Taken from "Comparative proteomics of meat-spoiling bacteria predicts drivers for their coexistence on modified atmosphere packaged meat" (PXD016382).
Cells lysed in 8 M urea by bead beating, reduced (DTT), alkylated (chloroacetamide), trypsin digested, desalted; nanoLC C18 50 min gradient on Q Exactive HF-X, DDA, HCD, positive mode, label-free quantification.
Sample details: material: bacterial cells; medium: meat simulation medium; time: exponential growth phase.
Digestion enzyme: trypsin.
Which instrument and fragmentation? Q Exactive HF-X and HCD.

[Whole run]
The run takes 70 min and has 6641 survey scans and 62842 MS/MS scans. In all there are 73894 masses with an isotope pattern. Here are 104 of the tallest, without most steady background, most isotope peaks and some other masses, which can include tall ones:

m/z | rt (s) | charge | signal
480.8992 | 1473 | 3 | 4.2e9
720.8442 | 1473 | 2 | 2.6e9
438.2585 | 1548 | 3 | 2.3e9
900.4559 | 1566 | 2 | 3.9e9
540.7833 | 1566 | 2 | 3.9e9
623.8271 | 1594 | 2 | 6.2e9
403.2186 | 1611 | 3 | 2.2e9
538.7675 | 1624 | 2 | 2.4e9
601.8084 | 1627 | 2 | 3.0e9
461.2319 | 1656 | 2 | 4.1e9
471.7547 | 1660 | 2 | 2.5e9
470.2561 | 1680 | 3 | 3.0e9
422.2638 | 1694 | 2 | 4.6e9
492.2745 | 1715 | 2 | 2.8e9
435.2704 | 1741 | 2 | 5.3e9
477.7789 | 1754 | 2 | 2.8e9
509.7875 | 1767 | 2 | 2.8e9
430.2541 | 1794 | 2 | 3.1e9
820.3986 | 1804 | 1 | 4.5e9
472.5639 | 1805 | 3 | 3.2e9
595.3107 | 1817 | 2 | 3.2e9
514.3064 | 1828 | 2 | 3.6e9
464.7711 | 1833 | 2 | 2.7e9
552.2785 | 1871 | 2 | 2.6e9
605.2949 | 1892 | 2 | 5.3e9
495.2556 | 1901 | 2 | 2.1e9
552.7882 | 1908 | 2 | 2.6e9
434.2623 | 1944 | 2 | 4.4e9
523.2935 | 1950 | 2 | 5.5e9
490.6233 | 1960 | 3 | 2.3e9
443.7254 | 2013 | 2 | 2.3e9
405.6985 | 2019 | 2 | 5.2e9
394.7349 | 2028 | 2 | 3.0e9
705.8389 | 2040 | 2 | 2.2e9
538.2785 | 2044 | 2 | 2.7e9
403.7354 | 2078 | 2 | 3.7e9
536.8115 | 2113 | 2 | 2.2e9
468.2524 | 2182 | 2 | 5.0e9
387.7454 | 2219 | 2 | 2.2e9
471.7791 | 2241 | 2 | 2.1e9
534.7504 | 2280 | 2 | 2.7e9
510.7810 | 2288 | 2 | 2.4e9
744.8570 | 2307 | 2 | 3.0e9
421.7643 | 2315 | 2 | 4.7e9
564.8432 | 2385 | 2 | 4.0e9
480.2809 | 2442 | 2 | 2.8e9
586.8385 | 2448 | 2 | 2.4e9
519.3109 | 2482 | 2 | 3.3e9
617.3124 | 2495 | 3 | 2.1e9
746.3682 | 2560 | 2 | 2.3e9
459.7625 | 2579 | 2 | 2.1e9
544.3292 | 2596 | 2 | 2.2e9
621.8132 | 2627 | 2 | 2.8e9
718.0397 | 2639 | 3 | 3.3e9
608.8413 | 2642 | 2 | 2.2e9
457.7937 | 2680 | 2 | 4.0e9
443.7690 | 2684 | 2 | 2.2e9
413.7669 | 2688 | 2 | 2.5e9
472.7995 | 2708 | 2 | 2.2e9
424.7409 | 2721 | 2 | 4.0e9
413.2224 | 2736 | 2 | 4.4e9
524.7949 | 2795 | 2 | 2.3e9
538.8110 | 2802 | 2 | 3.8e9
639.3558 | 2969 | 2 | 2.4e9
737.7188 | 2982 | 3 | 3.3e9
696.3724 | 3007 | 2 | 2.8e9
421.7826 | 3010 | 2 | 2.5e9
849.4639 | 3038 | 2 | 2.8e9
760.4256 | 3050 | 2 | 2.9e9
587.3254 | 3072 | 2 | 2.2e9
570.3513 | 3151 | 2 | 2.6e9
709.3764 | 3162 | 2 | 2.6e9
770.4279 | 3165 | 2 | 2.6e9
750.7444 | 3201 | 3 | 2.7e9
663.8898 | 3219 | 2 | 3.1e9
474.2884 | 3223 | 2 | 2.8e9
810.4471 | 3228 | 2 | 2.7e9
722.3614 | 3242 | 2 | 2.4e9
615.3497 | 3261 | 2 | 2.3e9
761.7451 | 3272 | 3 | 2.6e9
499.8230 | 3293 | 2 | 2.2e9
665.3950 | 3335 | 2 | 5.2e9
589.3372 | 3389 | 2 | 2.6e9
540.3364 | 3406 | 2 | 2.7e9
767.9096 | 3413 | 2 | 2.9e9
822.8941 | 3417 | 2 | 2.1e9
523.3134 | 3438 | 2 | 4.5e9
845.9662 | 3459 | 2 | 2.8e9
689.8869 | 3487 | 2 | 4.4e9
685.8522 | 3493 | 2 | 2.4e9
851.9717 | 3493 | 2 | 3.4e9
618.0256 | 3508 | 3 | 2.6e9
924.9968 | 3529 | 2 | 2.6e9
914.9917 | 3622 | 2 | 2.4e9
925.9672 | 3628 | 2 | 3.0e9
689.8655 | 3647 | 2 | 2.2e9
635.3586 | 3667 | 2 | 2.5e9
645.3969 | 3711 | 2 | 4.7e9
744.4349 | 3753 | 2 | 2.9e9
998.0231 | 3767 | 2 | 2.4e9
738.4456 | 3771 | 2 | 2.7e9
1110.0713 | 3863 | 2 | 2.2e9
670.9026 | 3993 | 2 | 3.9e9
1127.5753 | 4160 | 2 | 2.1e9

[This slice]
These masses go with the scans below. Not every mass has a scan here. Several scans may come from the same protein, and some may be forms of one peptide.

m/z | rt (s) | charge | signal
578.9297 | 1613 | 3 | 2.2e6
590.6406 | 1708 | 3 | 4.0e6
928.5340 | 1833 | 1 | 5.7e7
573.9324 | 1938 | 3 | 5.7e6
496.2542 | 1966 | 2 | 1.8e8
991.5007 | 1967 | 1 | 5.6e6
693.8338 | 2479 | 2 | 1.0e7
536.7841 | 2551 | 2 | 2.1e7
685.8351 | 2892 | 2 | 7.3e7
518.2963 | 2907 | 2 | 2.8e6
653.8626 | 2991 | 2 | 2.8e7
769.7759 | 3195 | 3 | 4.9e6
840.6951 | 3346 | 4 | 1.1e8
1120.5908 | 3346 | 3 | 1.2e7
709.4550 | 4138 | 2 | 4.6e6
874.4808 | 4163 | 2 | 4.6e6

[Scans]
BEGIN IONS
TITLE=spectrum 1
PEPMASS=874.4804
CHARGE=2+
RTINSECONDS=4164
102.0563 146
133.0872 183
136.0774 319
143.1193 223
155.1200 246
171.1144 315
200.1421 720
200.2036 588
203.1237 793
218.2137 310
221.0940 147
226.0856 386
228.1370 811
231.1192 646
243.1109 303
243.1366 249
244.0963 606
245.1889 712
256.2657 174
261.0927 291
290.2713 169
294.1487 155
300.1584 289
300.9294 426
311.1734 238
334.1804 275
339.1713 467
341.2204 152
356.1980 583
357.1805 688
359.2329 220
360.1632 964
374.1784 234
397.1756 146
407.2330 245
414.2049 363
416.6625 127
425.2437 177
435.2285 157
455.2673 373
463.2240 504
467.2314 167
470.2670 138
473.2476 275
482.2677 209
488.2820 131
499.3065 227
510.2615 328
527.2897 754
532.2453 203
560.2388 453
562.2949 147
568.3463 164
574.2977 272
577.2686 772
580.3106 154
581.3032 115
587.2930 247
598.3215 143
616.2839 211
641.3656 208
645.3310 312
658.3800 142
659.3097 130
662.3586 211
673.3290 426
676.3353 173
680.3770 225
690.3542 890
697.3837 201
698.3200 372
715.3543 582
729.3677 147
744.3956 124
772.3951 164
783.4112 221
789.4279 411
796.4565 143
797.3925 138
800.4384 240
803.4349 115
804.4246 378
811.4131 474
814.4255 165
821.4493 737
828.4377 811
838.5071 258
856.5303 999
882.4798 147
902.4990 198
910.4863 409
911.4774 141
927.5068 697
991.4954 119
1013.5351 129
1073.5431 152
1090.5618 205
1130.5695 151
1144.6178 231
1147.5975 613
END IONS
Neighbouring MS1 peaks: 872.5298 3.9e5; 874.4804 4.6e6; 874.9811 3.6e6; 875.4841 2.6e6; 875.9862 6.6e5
Fragment assignments:
- y2, 245.19
- y3, 359.23
- y4, 488.28
- y6, 658.38
- y7, 821.45
- b2, 231.12
- b3, 360.16
- b4, 473.25
- b5, 587.29
- b6, 715.35
- b7, 828.44
- b8, 927.51
- b10, 1147.60
- y3-H2O, 341.22
- y4-H2O, 470.27
- y7-H2O, 803.43
- y7-NH3, 804.42
- b6-NH3, 698.32
- b7-NH3, 811.41
- b8-NH3, 910.49
- b9-NH3, 1073.54
- b10-NH3, 1130.57
- a2, 203.12
- a7, 800.44
- internal GLE, 300.16
- internal YGL, 334.18
- internal ELN-H2O, 339.17
- internal LNQ, 356.20
- internal ELN, 357.18
- internal MEL, 374.18
- internal GLEN, 414.20
- internal NQLV, 455.27
- internal YGLE, 463.22
- E immonium, 102.06
- Y immonium, 136.08
Peptide: VMELNQLVYGLENLL
Probability: 0.99

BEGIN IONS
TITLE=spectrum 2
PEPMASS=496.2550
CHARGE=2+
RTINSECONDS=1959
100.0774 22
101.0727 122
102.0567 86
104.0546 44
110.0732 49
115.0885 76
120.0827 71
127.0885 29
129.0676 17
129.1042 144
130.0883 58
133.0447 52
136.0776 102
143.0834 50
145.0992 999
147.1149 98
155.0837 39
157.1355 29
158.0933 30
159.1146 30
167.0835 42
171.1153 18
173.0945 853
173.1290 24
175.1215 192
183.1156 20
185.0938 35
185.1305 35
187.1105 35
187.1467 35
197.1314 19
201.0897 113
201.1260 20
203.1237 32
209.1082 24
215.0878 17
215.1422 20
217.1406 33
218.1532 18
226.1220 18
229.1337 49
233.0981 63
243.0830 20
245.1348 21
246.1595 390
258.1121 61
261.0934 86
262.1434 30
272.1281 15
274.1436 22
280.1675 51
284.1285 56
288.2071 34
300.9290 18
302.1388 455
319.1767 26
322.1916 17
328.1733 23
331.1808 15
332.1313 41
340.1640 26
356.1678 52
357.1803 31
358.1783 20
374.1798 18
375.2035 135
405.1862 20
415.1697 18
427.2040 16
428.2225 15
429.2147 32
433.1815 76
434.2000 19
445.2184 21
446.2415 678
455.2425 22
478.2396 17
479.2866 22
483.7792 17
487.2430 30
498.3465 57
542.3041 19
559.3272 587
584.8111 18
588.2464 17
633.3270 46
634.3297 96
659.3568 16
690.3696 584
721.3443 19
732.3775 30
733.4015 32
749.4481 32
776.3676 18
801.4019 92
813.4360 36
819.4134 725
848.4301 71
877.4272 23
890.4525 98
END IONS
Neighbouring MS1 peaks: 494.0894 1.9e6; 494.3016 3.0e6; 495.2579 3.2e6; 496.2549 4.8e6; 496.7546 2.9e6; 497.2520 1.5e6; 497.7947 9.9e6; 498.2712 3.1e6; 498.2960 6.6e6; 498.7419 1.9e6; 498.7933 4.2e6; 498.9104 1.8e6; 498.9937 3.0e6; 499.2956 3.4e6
Fragment assignments:
- y1, 175.12
- y2, 246.16
- y3, 375.20
- y4, 446.24
- y5, 559.33
- y5^2+, 280.17
- y6, 690.37
- y7, 819.41
- y8, 890.45
- b2, 173.09
- b3, 302.14
- b4, 433.18
- y1-NH3, 158.09
- y2-NH3, 229.13
- y3-NH3, 358.18
- y4-NH3, 429.21
- y5-NH3, 542.30
- y7-H2O, 801.40
- b2-H2O, 155.08
- b3-H2O, 284.13
- b4-H2O, 415.17
- a2, 145.10
- a3, 274.14
- a4, 405.19
- internal IA-CO, 157.14
- internal IA, 185.13
- internal AE, 201.09
- internal MI-CO, 217.14
- internal EM-CO, 233.10
- internal EM-H2O, 243.08
- internal MI, 245.13
- internal EM, 261.09
- internal AEA, 272.13
- internal AEM, 332.13
- internal EMI-H2O, 356.17
- internal EMI, 374.18
- internal AEMI, 445.22
- E immonium, 102.06
- M immonium, 104.05
Peptide: TAEMIAEAR
Probability: 0.99

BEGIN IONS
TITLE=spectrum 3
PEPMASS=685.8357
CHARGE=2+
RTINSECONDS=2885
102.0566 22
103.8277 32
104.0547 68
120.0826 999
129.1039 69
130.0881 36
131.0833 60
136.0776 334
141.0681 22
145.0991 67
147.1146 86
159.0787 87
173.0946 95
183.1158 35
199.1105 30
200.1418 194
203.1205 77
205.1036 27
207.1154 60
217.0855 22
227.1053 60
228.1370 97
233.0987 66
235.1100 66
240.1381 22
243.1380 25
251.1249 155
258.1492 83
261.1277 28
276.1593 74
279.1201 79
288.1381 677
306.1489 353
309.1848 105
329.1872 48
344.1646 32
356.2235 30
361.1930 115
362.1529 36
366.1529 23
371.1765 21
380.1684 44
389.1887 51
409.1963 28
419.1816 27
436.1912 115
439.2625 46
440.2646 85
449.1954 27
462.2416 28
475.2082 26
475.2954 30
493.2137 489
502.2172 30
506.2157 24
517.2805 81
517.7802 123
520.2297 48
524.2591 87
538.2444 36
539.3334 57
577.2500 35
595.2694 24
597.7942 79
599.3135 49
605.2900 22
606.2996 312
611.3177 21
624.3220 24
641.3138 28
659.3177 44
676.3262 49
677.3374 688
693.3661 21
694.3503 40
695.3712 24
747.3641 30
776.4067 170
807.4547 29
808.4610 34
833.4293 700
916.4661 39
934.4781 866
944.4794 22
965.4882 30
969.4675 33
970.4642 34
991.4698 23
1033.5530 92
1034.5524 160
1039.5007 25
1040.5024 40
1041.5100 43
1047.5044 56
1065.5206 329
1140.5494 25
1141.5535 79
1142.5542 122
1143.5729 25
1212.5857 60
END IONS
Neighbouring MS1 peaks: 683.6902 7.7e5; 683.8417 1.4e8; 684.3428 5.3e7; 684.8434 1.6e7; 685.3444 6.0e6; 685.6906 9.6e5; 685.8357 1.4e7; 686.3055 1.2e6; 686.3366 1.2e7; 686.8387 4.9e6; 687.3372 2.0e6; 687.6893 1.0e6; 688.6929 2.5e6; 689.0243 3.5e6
Fragment assignments:
- y1, 147.11
- y2, 276.16
- y3, 436.19
- y4, 493.21
- y5, 606.30
- y6, 677.34
- y7, 776.41
- y8, 833.43
- y9, 934.48
- y10, 1065.52
- y11, 1212.59
- b2, 159.08
- b3, 306.15
- b5, 538.24
- y1-H2O, 129.10
- y1-NH3, 130.09
- y2-H2O, 258.15
- y4-H2O, 475.21
- y9-H2O, 916.47
- y10-H2O, 1047.50
- y10-H2O^2+, 524.26
- y11-H2O^2+, 597.79
- y12-H2O^2+, 641.31
- b2-H2O, 141.07
- b3-H2O, 288.14
- b4-H2O, 419.18
- b5-H2O, 520.23
- b6-H2O, 577.25
- b7-H2O, 676.33
- b8-H2O, 747.36
- a2, 131.08
- internal MT-CO, 205.10
- internal SF-CO, 207.12
- internal GVA, 228.14
- internal MT, 233.10
- internal SF, 235.11
- internal FM-CO, 251.12
- internal FM, 279.12
- internal TGVA, 329.19
- internal SFM, 366.15
- internal FMT, 380.17
- internal MTGV, 389.19
- E immonium, 102.06
- M immonium, 104.05
- F immonium, 120.08
Peptide: ASFMTGVALGC[Carbamidomethyl]EK
Probability: 0.99

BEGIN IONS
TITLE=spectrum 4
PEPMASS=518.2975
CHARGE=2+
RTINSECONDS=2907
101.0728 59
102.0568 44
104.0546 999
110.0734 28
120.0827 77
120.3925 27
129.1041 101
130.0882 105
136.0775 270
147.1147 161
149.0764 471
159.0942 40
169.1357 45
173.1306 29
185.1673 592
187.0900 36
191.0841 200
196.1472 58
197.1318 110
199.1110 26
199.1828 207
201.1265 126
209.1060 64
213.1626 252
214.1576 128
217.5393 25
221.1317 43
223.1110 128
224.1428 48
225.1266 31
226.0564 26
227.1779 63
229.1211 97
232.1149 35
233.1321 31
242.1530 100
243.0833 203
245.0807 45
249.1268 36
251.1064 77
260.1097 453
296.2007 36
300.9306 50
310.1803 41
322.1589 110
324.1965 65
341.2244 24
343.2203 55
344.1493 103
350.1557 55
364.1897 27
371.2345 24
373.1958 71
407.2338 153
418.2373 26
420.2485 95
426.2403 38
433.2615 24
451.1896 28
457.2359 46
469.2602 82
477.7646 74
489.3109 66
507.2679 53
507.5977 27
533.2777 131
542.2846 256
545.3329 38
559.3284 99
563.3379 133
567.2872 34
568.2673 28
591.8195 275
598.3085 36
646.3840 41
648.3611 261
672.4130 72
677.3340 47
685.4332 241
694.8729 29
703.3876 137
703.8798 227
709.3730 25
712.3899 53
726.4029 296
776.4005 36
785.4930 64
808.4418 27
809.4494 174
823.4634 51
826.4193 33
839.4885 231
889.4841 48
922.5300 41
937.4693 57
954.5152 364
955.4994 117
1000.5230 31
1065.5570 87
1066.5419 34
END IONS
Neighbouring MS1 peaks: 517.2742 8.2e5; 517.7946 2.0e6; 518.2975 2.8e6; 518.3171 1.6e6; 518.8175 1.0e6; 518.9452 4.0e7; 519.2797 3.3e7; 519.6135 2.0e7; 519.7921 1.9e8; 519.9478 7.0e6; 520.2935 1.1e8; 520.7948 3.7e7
Fragment assignments: no assignments
Peptide: no confident match

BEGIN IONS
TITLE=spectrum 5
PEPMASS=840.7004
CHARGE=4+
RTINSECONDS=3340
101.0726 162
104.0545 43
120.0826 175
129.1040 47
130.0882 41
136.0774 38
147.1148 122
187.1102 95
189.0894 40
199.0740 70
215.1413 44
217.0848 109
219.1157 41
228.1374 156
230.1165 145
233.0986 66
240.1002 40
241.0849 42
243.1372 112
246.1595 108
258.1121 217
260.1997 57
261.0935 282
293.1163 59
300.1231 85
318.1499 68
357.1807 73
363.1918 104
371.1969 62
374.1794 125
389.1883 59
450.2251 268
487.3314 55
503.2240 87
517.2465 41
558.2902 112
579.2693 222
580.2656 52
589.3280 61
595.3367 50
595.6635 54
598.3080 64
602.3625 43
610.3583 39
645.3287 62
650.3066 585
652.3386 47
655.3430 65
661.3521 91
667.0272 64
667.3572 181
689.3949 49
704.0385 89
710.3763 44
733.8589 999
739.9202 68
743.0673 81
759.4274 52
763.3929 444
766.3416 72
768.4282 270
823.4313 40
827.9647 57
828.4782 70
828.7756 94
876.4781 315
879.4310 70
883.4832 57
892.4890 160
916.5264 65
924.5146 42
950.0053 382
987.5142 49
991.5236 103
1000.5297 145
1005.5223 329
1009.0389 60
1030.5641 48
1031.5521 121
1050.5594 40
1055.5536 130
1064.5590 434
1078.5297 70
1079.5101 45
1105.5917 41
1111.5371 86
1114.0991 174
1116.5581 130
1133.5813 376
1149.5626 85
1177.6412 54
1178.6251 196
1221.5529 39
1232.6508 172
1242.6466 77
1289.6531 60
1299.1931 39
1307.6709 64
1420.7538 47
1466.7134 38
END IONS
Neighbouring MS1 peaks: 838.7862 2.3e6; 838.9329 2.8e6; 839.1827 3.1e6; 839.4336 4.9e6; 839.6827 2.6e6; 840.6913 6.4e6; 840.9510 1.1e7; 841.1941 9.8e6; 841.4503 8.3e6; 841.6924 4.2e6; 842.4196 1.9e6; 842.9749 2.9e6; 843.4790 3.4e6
Fragment assignments:
- y1, 147.11
- y3, 363.19
- y4, 450.23
- y5, 579.27
- y6, 650.31
- y7, 763.39
- y8, 876.48
- y9, 1005.52
- y10, 1133.58
- y11, 1232.65
- b2, 219.12
- b5, 598.31
- b8, 924.51
- b11^2+, 610.36
- b13^2+, 689.39
- b14^2+, 739.92
- b15^2+, 768.43
- b17^2+, 892.49
- b18^2+, 950.01
- b19^2+, 1000.53
- b19^3+, 667.36
- b20^2+, 1064.56
- b21^2+, 1114.10
- b21^3+, 743.07
- b23^2+, 1242.65
- b24^2+, 1299.19
- y1-H2O, 129.10
- y1-NH3, 130.09
- y9-H2O, 987.51
- y10-NH3, 1116.56
- y10-H2O^2+, 558.29
- b15-H2O^2+, 759.43
- b17-H2O^2+, 883.48
- b19-H2O^2+, 991.52
- b20-H2O^2+, 1055.55
- internal TD-CO, 189.09
- internal TD-H2O, 199.07
- internal IE-CO, 215.14
- internal TD, 217.08
- internal QV, 228.14
- internal TQ, 230.12
- internal QE-H2O, 240.10
- internal IE, 243.14
- internal QE, 258.11
- internal VQE, 357.18
- internal QEL, 371.20
- Q immonium, 101.07
- F immonium, 120.08
Peptide: FAIEHGIRPVVGTTGFTDTQVQELIAESSEK
Probability: 0.90
Probably co-isolated: DVPGYAQAIEEFDAR, charge 2, m/z 840.91; its peaks: y2 246.16, y6 766.34, y7 879.43, y9 1078.53, y10 1149.56, y13 1466.71

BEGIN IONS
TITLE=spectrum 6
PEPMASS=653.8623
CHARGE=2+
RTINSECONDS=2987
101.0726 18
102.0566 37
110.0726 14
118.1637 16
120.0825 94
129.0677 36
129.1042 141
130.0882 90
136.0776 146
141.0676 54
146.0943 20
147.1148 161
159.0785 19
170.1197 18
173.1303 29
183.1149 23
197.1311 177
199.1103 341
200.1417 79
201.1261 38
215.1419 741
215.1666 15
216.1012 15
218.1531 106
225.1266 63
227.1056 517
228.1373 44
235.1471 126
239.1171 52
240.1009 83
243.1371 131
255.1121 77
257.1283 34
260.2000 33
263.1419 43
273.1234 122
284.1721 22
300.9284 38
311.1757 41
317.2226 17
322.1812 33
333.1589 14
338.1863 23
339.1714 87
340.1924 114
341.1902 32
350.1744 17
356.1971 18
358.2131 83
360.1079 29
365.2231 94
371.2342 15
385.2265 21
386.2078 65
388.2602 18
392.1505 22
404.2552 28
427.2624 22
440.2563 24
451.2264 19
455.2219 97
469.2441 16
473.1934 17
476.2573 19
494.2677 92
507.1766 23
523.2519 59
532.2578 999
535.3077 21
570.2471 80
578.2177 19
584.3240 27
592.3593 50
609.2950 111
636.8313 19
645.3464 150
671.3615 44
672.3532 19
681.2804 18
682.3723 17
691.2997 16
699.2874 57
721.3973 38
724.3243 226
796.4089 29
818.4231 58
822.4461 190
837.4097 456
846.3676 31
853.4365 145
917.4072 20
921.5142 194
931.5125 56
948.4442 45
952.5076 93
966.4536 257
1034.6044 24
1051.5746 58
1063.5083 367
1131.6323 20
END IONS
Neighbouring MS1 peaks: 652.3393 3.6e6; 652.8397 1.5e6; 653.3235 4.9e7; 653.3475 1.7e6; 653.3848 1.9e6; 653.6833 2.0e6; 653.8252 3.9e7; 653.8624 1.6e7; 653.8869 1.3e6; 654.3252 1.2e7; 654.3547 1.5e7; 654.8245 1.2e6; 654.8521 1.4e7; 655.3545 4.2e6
Fragment assignments:
- y1, 147.11
- y2, 260.20
- y3, 388.26
- y6, 721.40
- y7, 822.45
- y8, 921.51
- y9, 1034.60
- b2, 159.08
- b3, 273.12
- b4, 386.21
- y1-H2O, 129.10
- y1-NH3, 130.09
- y3-NH3, 371.23
- b2-H2O, 141.07
- b3-H2O, 255.11
- a4, 358.21
- prec-NH3^2+, 645.35
- Q immonium, 101.07
- E immonium, 102.06
- F immonium, 120.08
Peptide: GTNIVTEGFQLK
Probability: 0.99
Probably co-isolated: ELPEIDDEFAK, charge 2, m/z 653.32; its peaks: y2 218.15, b2 243.14, b3 340.19, y3 365.22, y4 494.27, y5 609.30, y6 724.32, y7 837.41, y8 966.45, y9 1063.51

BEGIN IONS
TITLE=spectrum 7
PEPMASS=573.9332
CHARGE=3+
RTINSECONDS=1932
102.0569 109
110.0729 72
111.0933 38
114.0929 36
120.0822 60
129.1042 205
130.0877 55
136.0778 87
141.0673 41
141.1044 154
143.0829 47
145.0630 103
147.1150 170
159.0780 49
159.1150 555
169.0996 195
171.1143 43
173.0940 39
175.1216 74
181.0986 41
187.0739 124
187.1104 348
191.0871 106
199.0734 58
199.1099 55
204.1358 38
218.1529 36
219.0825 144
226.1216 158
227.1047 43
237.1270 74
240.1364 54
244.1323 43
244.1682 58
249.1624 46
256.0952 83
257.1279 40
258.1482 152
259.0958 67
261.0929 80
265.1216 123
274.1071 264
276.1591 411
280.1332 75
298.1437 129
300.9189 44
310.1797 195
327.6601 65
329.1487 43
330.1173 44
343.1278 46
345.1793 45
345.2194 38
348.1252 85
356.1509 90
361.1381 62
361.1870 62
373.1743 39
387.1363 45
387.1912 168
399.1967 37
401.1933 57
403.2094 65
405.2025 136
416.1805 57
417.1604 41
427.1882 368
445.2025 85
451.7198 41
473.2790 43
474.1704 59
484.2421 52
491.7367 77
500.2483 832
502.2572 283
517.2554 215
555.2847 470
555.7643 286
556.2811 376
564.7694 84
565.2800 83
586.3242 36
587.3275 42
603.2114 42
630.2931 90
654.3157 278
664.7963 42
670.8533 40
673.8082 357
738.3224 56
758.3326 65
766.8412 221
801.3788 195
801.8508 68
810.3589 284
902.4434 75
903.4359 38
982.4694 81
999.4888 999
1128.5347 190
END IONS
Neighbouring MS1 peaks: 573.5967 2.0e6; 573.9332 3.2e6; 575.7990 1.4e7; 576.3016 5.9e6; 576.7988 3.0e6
Fragment assignments:
- y1, 175.12
- y3, 403.21
- y4, 517.26
- y5, 654.32
- y5^2+, 327.66
- y6, 801.38
- y6^2+, 401.19
- y7, 902.44
- y7^2+, 451.72
- y8, 999.49
- y8^2+, 500.25
- y9, 1128.53
- y9^2+, 564.77
- y10^2+, 630.29
- y11^2+, 673.81
- y12^2+, 738.32
- y13^2+, 766.84
- y14^2+, 810.36
- b2, 187.11
- b3, 244.13
- b4, 373.17
- y8-NH3, 982.47
- y8-NH3^2+, 491.74
- y9-H2O^2+, 555.76
- y11-H2O^2+, 664.80
- y13-NH3^2+, 758.33
- y14-NH3^2+, 801.85
- b2-H2O, 169.10
- b3-H2O, 226.12
- a2, 159.12
- a4, 345.18
- internal SG, 145.06
- internal GE-CO, 159.08
- internal PT-CO, 171.11
- internal PT-H2O, 181.10
- internal GE, 187.07
- internal SM-CO, 191.09
- internal PT, 199.11
- internal SM, 219.08
- internal EP, 227.10
- internal SGE-H2O, 256.10
- internal ME, 261.09
- internal SGE, 274.11
- internal ESM-H2O, 330.12
- internal ESM, 348.13
- internal SGES, 361.14
- E immonium, 102.06
- H immonium, 110.07
- F immonium, 120.08
Peptide: VSGESMEPTFHNNNR selected as M+1
Probability: 0.99

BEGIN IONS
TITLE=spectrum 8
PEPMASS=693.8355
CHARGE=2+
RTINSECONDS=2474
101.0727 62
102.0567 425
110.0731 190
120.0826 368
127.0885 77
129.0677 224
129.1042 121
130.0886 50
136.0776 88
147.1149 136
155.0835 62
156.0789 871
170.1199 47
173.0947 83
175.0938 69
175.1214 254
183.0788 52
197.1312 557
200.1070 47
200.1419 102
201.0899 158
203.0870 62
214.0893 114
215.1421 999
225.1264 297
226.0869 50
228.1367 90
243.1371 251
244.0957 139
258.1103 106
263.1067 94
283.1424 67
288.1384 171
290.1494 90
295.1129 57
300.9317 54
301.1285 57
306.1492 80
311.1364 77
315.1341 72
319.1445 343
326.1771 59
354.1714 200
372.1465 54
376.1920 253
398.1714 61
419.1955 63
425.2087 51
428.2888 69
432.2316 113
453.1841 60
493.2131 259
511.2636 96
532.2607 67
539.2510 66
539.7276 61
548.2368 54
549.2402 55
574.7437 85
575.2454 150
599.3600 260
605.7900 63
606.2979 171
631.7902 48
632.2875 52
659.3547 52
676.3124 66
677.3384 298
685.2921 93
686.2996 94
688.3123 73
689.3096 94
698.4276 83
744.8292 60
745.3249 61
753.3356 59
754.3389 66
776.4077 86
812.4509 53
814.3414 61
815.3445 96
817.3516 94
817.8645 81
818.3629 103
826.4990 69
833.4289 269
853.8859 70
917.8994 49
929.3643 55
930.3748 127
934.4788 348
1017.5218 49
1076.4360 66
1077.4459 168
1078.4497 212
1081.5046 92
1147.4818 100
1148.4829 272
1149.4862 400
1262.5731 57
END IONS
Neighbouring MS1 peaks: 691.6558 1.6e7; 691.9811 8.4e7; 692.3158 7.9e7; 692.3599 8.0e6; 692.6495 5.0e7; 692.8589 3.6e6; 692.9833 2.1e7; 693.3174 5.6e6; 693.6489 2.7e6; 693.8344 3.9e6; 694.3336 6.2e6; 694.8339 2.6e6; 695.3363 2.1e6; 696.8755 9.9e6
Against scan 3, the neutral mass is about 16.00 Da heavier. Shared peaks include that scan's b3, y1, y4, y5, y6, y7, y8 and y9.
Fragment assignments:
- y1, 147.11
- y4, 493.21
- y5, 606.30
- y6, 677.34
- y7, 776.41
- y8, 833.43
- y9, 934.48
- b3, 306.15
- b4, 453.18
- y1-H2O, 129.10
- y1-NH3, 130.09
- y10-CH4SO, 1017.52
- y10-H2O^2+, 532.26
- y11-H2O^2+, 605.79
- b3-H2O, 288.14
- E immonium, 102.06
- F immonium, 120.08
Peptide: ASFM[Oxidation]TGVALGC[Carbamidomethyl]EK
Probability: 0.99

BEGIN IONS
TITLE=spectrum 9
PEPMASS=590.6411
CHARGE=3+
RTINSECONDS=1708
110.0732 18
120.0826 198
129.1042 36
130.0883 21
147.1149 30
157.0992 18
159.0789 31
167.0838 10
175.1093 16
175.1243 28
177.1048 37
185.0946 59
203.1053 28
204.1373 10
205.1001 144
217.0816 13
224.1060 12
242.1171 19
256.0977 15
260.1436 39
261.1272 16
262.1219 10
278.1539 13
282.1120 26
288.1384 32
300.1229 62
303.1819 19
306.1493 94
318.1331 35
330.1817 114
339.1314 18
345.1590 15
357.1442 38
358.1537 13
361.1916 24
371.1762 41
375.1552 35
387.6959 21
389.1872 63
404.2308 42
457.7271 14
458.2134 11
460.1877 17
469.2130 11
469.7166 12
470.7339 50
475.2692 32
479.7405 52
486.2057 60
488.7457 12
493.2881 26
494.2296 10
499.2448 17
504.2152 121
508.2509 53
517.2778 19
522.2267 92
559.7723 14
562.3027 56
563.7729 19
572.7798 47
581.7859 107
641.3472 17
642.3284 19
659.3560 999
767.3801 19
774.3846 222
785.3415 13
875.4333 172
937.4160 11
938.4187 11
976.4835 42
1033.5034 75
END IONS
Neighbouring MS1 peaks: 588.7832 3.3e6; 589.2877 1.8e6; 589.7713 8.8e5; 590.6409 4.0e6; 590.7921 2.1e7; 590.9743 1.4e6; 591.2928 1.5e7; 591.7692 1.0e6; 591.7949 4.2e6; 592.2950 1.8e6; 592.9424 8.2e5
Fragment assignments:
- y1, 147.11
- y8^2+, 493.29
- y13^3+, 517.28
- b3, 358.15
- b4, 486.21
- b7, 785.34
- y1-H2O, 129.10
- y1-NH3, 130.09
- H immonium, 110.07
Peptide: GYHQQGNPEEKEIIK
Probability: 0.90
Probably co-isolated: FGTTDPSATQR, charge 2, m/z 590.79; its peaks: b2 205.10, y2 303.18, b3 306.15, y3 404.23, y4 475.27, b5 522.23, y5 562.30, y6 659.36, y7 774.38, y8 875.43, y9 976.48, y10 1033.50

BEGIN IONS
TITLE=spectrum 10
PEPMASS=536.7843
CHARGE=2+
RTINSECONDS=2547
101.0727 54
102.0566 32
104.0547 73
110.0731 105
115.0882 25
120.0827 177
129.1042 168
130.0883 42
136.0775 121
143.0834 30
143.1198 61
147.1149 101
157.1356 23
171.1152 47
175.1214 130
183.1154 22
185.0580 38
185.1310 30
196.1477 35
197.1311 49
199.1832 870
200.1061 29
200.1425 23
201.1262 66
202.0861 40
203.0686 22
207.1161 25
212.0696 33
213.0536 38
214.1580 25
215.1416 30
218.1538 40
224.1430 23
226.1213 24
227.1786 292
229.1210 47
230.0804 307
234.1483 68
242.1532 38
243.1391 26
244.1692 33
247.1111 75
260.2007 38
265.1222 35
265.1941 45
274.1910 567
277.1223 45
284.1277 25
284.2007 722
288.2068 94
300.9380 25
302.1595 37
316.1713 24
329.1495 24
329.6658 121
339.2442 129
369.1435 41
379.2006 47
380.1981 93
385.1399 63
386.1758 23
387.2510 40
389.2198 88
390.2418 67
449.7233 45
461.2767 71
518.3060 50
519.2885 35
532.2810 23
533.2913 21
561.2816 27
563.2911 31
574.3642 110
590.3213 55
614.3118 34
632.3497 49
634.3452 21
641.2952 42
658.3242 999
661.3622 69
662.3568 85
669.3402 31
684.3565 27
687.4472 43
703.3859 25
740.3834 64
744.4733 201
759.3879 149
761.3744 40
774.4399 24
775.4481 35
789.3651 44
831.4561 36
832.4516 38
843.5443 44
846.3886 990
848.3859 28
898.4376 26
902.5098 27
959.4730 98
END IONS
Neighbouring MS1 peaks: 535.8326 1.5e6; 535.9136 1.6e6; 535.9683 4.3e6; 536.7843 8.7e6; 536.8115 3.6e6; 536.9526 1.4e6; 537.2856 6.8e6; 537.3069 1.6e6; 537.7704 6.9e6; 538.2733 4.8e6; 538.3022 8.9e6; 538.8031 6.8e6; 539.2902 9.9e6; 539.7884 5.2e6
Fragment assignments:
- y1, 175.12
- y2, 274.19
- y3, 389.22
- y6, 658.32
- y6^2+, 329.67
- y7, 789.37
- y8, 846.39
- y9, 959.47
- b2, 227.18
- b3, 284.20
- b9, 898.44
- y6-NH3, 641.30
- a2, 199.18
- internal IG-CO, 143.12
- internal IG, 171.12
- internal IGM, 302.16
- internal PGDD, 385.14
- M immonium, 104.05
Peptide: IIGMPGDDVR
Probability: 0.99
Probably co-isolated: DNVGIIAGVSK, charge 2, m/z 536.81; its peaks: y1 147.11, b2 230.08, y2 234.15, b3 329.15, y4 390.24, y5 461.28, y6 574.36, y7 687.45, y8 744.47, y9 843.54

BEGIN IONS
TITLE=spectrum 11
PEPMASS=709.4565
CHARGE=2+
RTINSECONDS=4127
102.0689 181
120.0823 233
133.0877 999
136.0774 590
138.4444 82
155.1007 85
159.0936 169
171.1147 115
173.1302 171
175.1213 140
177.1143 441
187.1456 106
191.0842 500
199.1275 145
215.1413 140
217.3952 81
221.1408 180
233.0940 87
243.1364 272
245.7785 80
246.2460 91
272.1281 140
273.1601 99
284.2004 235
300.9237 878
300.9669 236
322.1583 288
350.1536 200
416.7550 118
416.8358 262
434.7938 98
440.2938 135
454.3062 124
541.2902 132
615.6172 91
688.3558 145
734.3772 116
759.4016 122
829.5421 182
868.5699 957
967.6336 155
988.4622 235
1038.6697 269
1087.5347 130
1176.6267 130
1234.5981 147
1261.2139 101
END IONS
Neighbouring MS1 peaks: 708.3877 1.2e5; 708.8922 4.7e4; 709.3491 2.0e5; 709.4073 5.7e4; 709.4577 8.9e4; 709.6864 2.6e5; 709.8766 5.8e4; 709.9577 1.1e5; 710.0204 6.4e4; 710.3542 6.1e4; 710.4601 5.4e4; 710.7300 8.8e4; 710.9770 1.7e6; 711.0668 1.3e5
Fragment assignments: no assignments
Peptide: no reliable match

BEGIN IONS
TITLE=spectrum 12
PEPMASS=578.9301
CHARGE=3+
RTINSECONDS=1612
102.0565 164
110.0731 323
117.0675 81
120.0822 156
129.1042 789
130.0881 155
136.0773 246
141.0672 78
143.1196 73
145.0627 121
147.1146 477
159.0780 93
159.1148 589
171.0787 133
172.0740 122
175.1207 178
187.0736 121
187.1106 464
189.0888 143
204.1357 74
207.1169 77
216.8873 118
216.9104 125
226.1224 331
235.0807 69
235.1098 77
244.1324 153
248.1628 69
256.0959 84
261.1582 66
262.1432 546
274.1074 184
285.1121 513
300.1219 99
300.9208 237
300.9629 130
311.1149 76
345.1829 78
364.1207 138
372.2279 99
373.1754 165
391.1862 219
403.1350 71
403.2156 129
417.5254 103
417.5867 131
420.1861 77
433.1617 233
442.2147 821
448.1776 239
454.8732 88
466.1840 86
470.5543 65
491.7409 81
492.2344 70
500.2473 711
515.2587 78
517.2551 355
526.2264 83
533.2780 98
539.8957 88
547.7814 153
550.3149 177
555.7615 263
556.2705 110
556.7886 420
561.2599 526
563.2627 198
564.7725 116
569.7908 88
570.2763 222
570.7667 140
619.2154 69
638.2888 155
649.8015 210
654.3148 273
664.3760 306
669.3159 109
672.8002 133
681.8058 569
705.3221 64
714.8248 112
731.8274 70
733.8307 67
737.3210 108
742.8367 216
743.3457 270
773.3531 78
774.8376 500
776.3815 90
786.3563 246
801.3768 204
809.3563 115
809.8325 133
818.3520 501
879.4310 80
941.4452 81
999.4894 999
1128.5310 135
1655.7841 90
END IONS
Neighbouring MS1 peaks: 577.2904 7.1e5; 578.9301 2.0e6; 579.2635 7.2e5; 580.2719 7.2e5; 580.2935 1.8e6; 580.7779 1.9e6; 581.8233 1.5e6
Fragment assignments:
- y1, 175.12
- y4, 517.26
- y5, 654.31
- y6, 801.38
- y8, 999.49
- y8^2+, 500.25
- y9, 1128.53
- y9^2+, 564.77
- y10^2+, 638.29
- y11^2+, 681.81
- y13^2+, 774.84
- y14^2+, 818.35
- b2, 187.11
- b3, 244.13
- b4, 373.18
- y9-H2O^2+, 555.76
- y11-CH4SO^2+, 649.80
- y11-H2O^2+, 672.80
- y12-H2O^2+, 737.32
- y13-CH4SO^2+, 742.84
- y14-CH4SO^2+, 786.36
- y14-H2O^2+, 809.36
- b3-H2O, 226.12
- a2, 159.11
- a4, 345.18
- internal SGE-H2O, 256.10
- internal SGE, 274.11
- internal ESM[Oxidation], 364.12
- E immonium, 102.06
- H immonium, 110.07
- F immonium, 120.08
Peptide: VSGESM[Oxidation]EPTFHNNNR
Probability: 0.99

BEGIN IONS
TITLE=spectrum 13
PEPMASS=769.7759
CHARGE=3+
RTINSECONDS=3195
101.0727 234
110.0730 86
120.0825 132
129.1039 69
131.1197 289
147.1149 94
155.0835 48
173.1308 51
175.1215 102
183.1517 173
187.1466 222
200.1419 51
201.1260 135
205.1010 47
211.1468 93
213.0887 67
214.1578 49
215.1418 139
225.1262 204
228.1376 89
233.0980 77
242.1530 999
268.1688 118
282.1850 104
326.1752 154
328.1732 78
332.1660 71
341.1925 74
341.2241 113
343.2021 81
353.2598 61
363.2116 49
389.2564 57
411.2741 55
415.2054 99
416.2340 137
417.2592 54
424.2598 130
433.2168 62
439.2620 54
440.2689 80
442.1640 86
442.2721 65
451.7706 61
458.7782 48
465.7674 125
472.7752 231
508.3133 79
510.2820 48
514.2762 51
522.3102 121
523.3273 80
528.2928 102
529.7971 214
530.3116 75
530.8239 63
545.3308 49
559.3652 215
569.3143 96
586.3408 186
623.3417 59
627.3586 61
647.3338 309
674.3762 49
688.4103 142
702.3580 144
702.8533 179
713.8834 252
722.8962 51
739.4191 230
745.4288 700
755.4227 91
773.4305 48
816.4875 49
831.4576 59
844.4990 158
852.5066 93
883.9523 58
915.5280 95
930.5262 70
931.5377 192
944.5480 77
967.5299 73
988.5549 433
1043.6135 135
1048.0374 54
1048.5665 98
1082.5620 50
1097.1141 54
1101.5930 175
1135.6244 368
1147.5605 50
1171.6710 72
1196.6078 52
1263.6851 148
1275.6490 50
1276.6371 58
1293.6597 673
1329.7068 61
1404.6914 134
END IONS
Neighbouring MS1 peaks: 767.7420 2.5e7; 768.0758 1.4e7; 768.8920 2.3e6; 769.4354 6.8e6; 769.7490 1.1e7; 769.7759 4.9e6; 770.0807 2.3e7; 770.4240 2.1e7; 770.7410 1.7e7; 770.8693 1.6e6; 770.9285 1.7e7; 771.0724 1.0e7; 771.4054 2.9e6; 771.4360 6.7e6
Fragment assignments:
- y1, 175.12
- y3, 389.26
- y5, 559.37
- y7, 745.43
- y8, 844.50
- y9, 931.54
- y10, 988.55
- y11, 1135.62
- y12, 1263.69
- y21^2+, 1097.11
- b2, 211.15
- b3, 268.17
- b8, 816.49
- b9, 944.55
- b9^2+, 472.78
- b10, 1043.61
- b10^2+, 522.31
- b11, 1171.67
- b11^2+, 586.34
- y12-H2O^2+, 623.34
- b14-H2O^2+, 722.90
- a2, 183.15
- internal GLVA, 341.22
- Q immonium, 101.07
- H immonium, 110.07
- F immonium, 120.08
Peptide: LPGLVAHQQVQFGSVGEGLTIR selected as M+1
Probability: 0.90

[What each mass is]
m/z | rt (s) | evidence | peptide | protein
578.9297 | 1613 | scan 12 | VSGESM[Oxidation]EPTFHNNNR | lepB
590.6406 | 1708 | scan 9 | GYHQQGNPEEKEIIK | dapB
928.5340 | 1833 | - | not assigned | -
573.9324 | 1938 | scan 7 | VSGESMEPTFHNNNR selected as M+1 | lepB
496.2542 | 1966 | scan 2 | TAEMIAEAR | dapB
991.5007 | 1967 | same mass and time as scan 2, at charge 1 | TAEMIAEAR | dapB
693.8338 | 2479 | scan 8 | ASFM[Oxidation]TGVALGC[Carbamidomethyl]EK | dapB
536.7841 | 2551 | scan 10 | IIGMPGDDVR | lepB
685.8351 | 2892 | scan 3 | ASFMTGVALGC[Carbamidomethyl]EK | dapB
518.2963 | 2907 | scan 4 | not assigned | -
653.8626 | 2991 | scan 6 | GTNIVTEGFQLK | lepB
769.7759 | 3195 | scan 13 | LPGLVAHQQVQFGSVGEGLTIR selected as M+1 | dapB
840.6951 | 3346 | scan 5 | FAIEHGIRPVVGTTGFTDTQVQELIAESSEK | dapB
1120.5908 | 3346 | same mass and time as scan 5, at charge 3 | FAIEHGIRPVVGTTGFTDTQVQELIAESSEK | dapB
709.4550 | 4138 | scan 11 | not assigned | -
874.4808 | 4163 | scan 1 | VMELNQLVYGLENLL | dapB

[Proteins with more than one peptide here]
- Scans 1, 2, 3, 5, 8, 9 and 13: 6 peptides of 4-hydroxy-tetrahydrodipicolinate reductase (dapB, A0AAW9JVA2). These scans cover residues 86-116, 168-191, 208-229 and 236-263 of its 263 residues.
- Scans 6, 7, 10 and 12: 3 peptides of Signal peptidase I (lepB, A0AAW9K224). These scans cover residues 31-45, 76-85 and 105-116 of its 165 residues.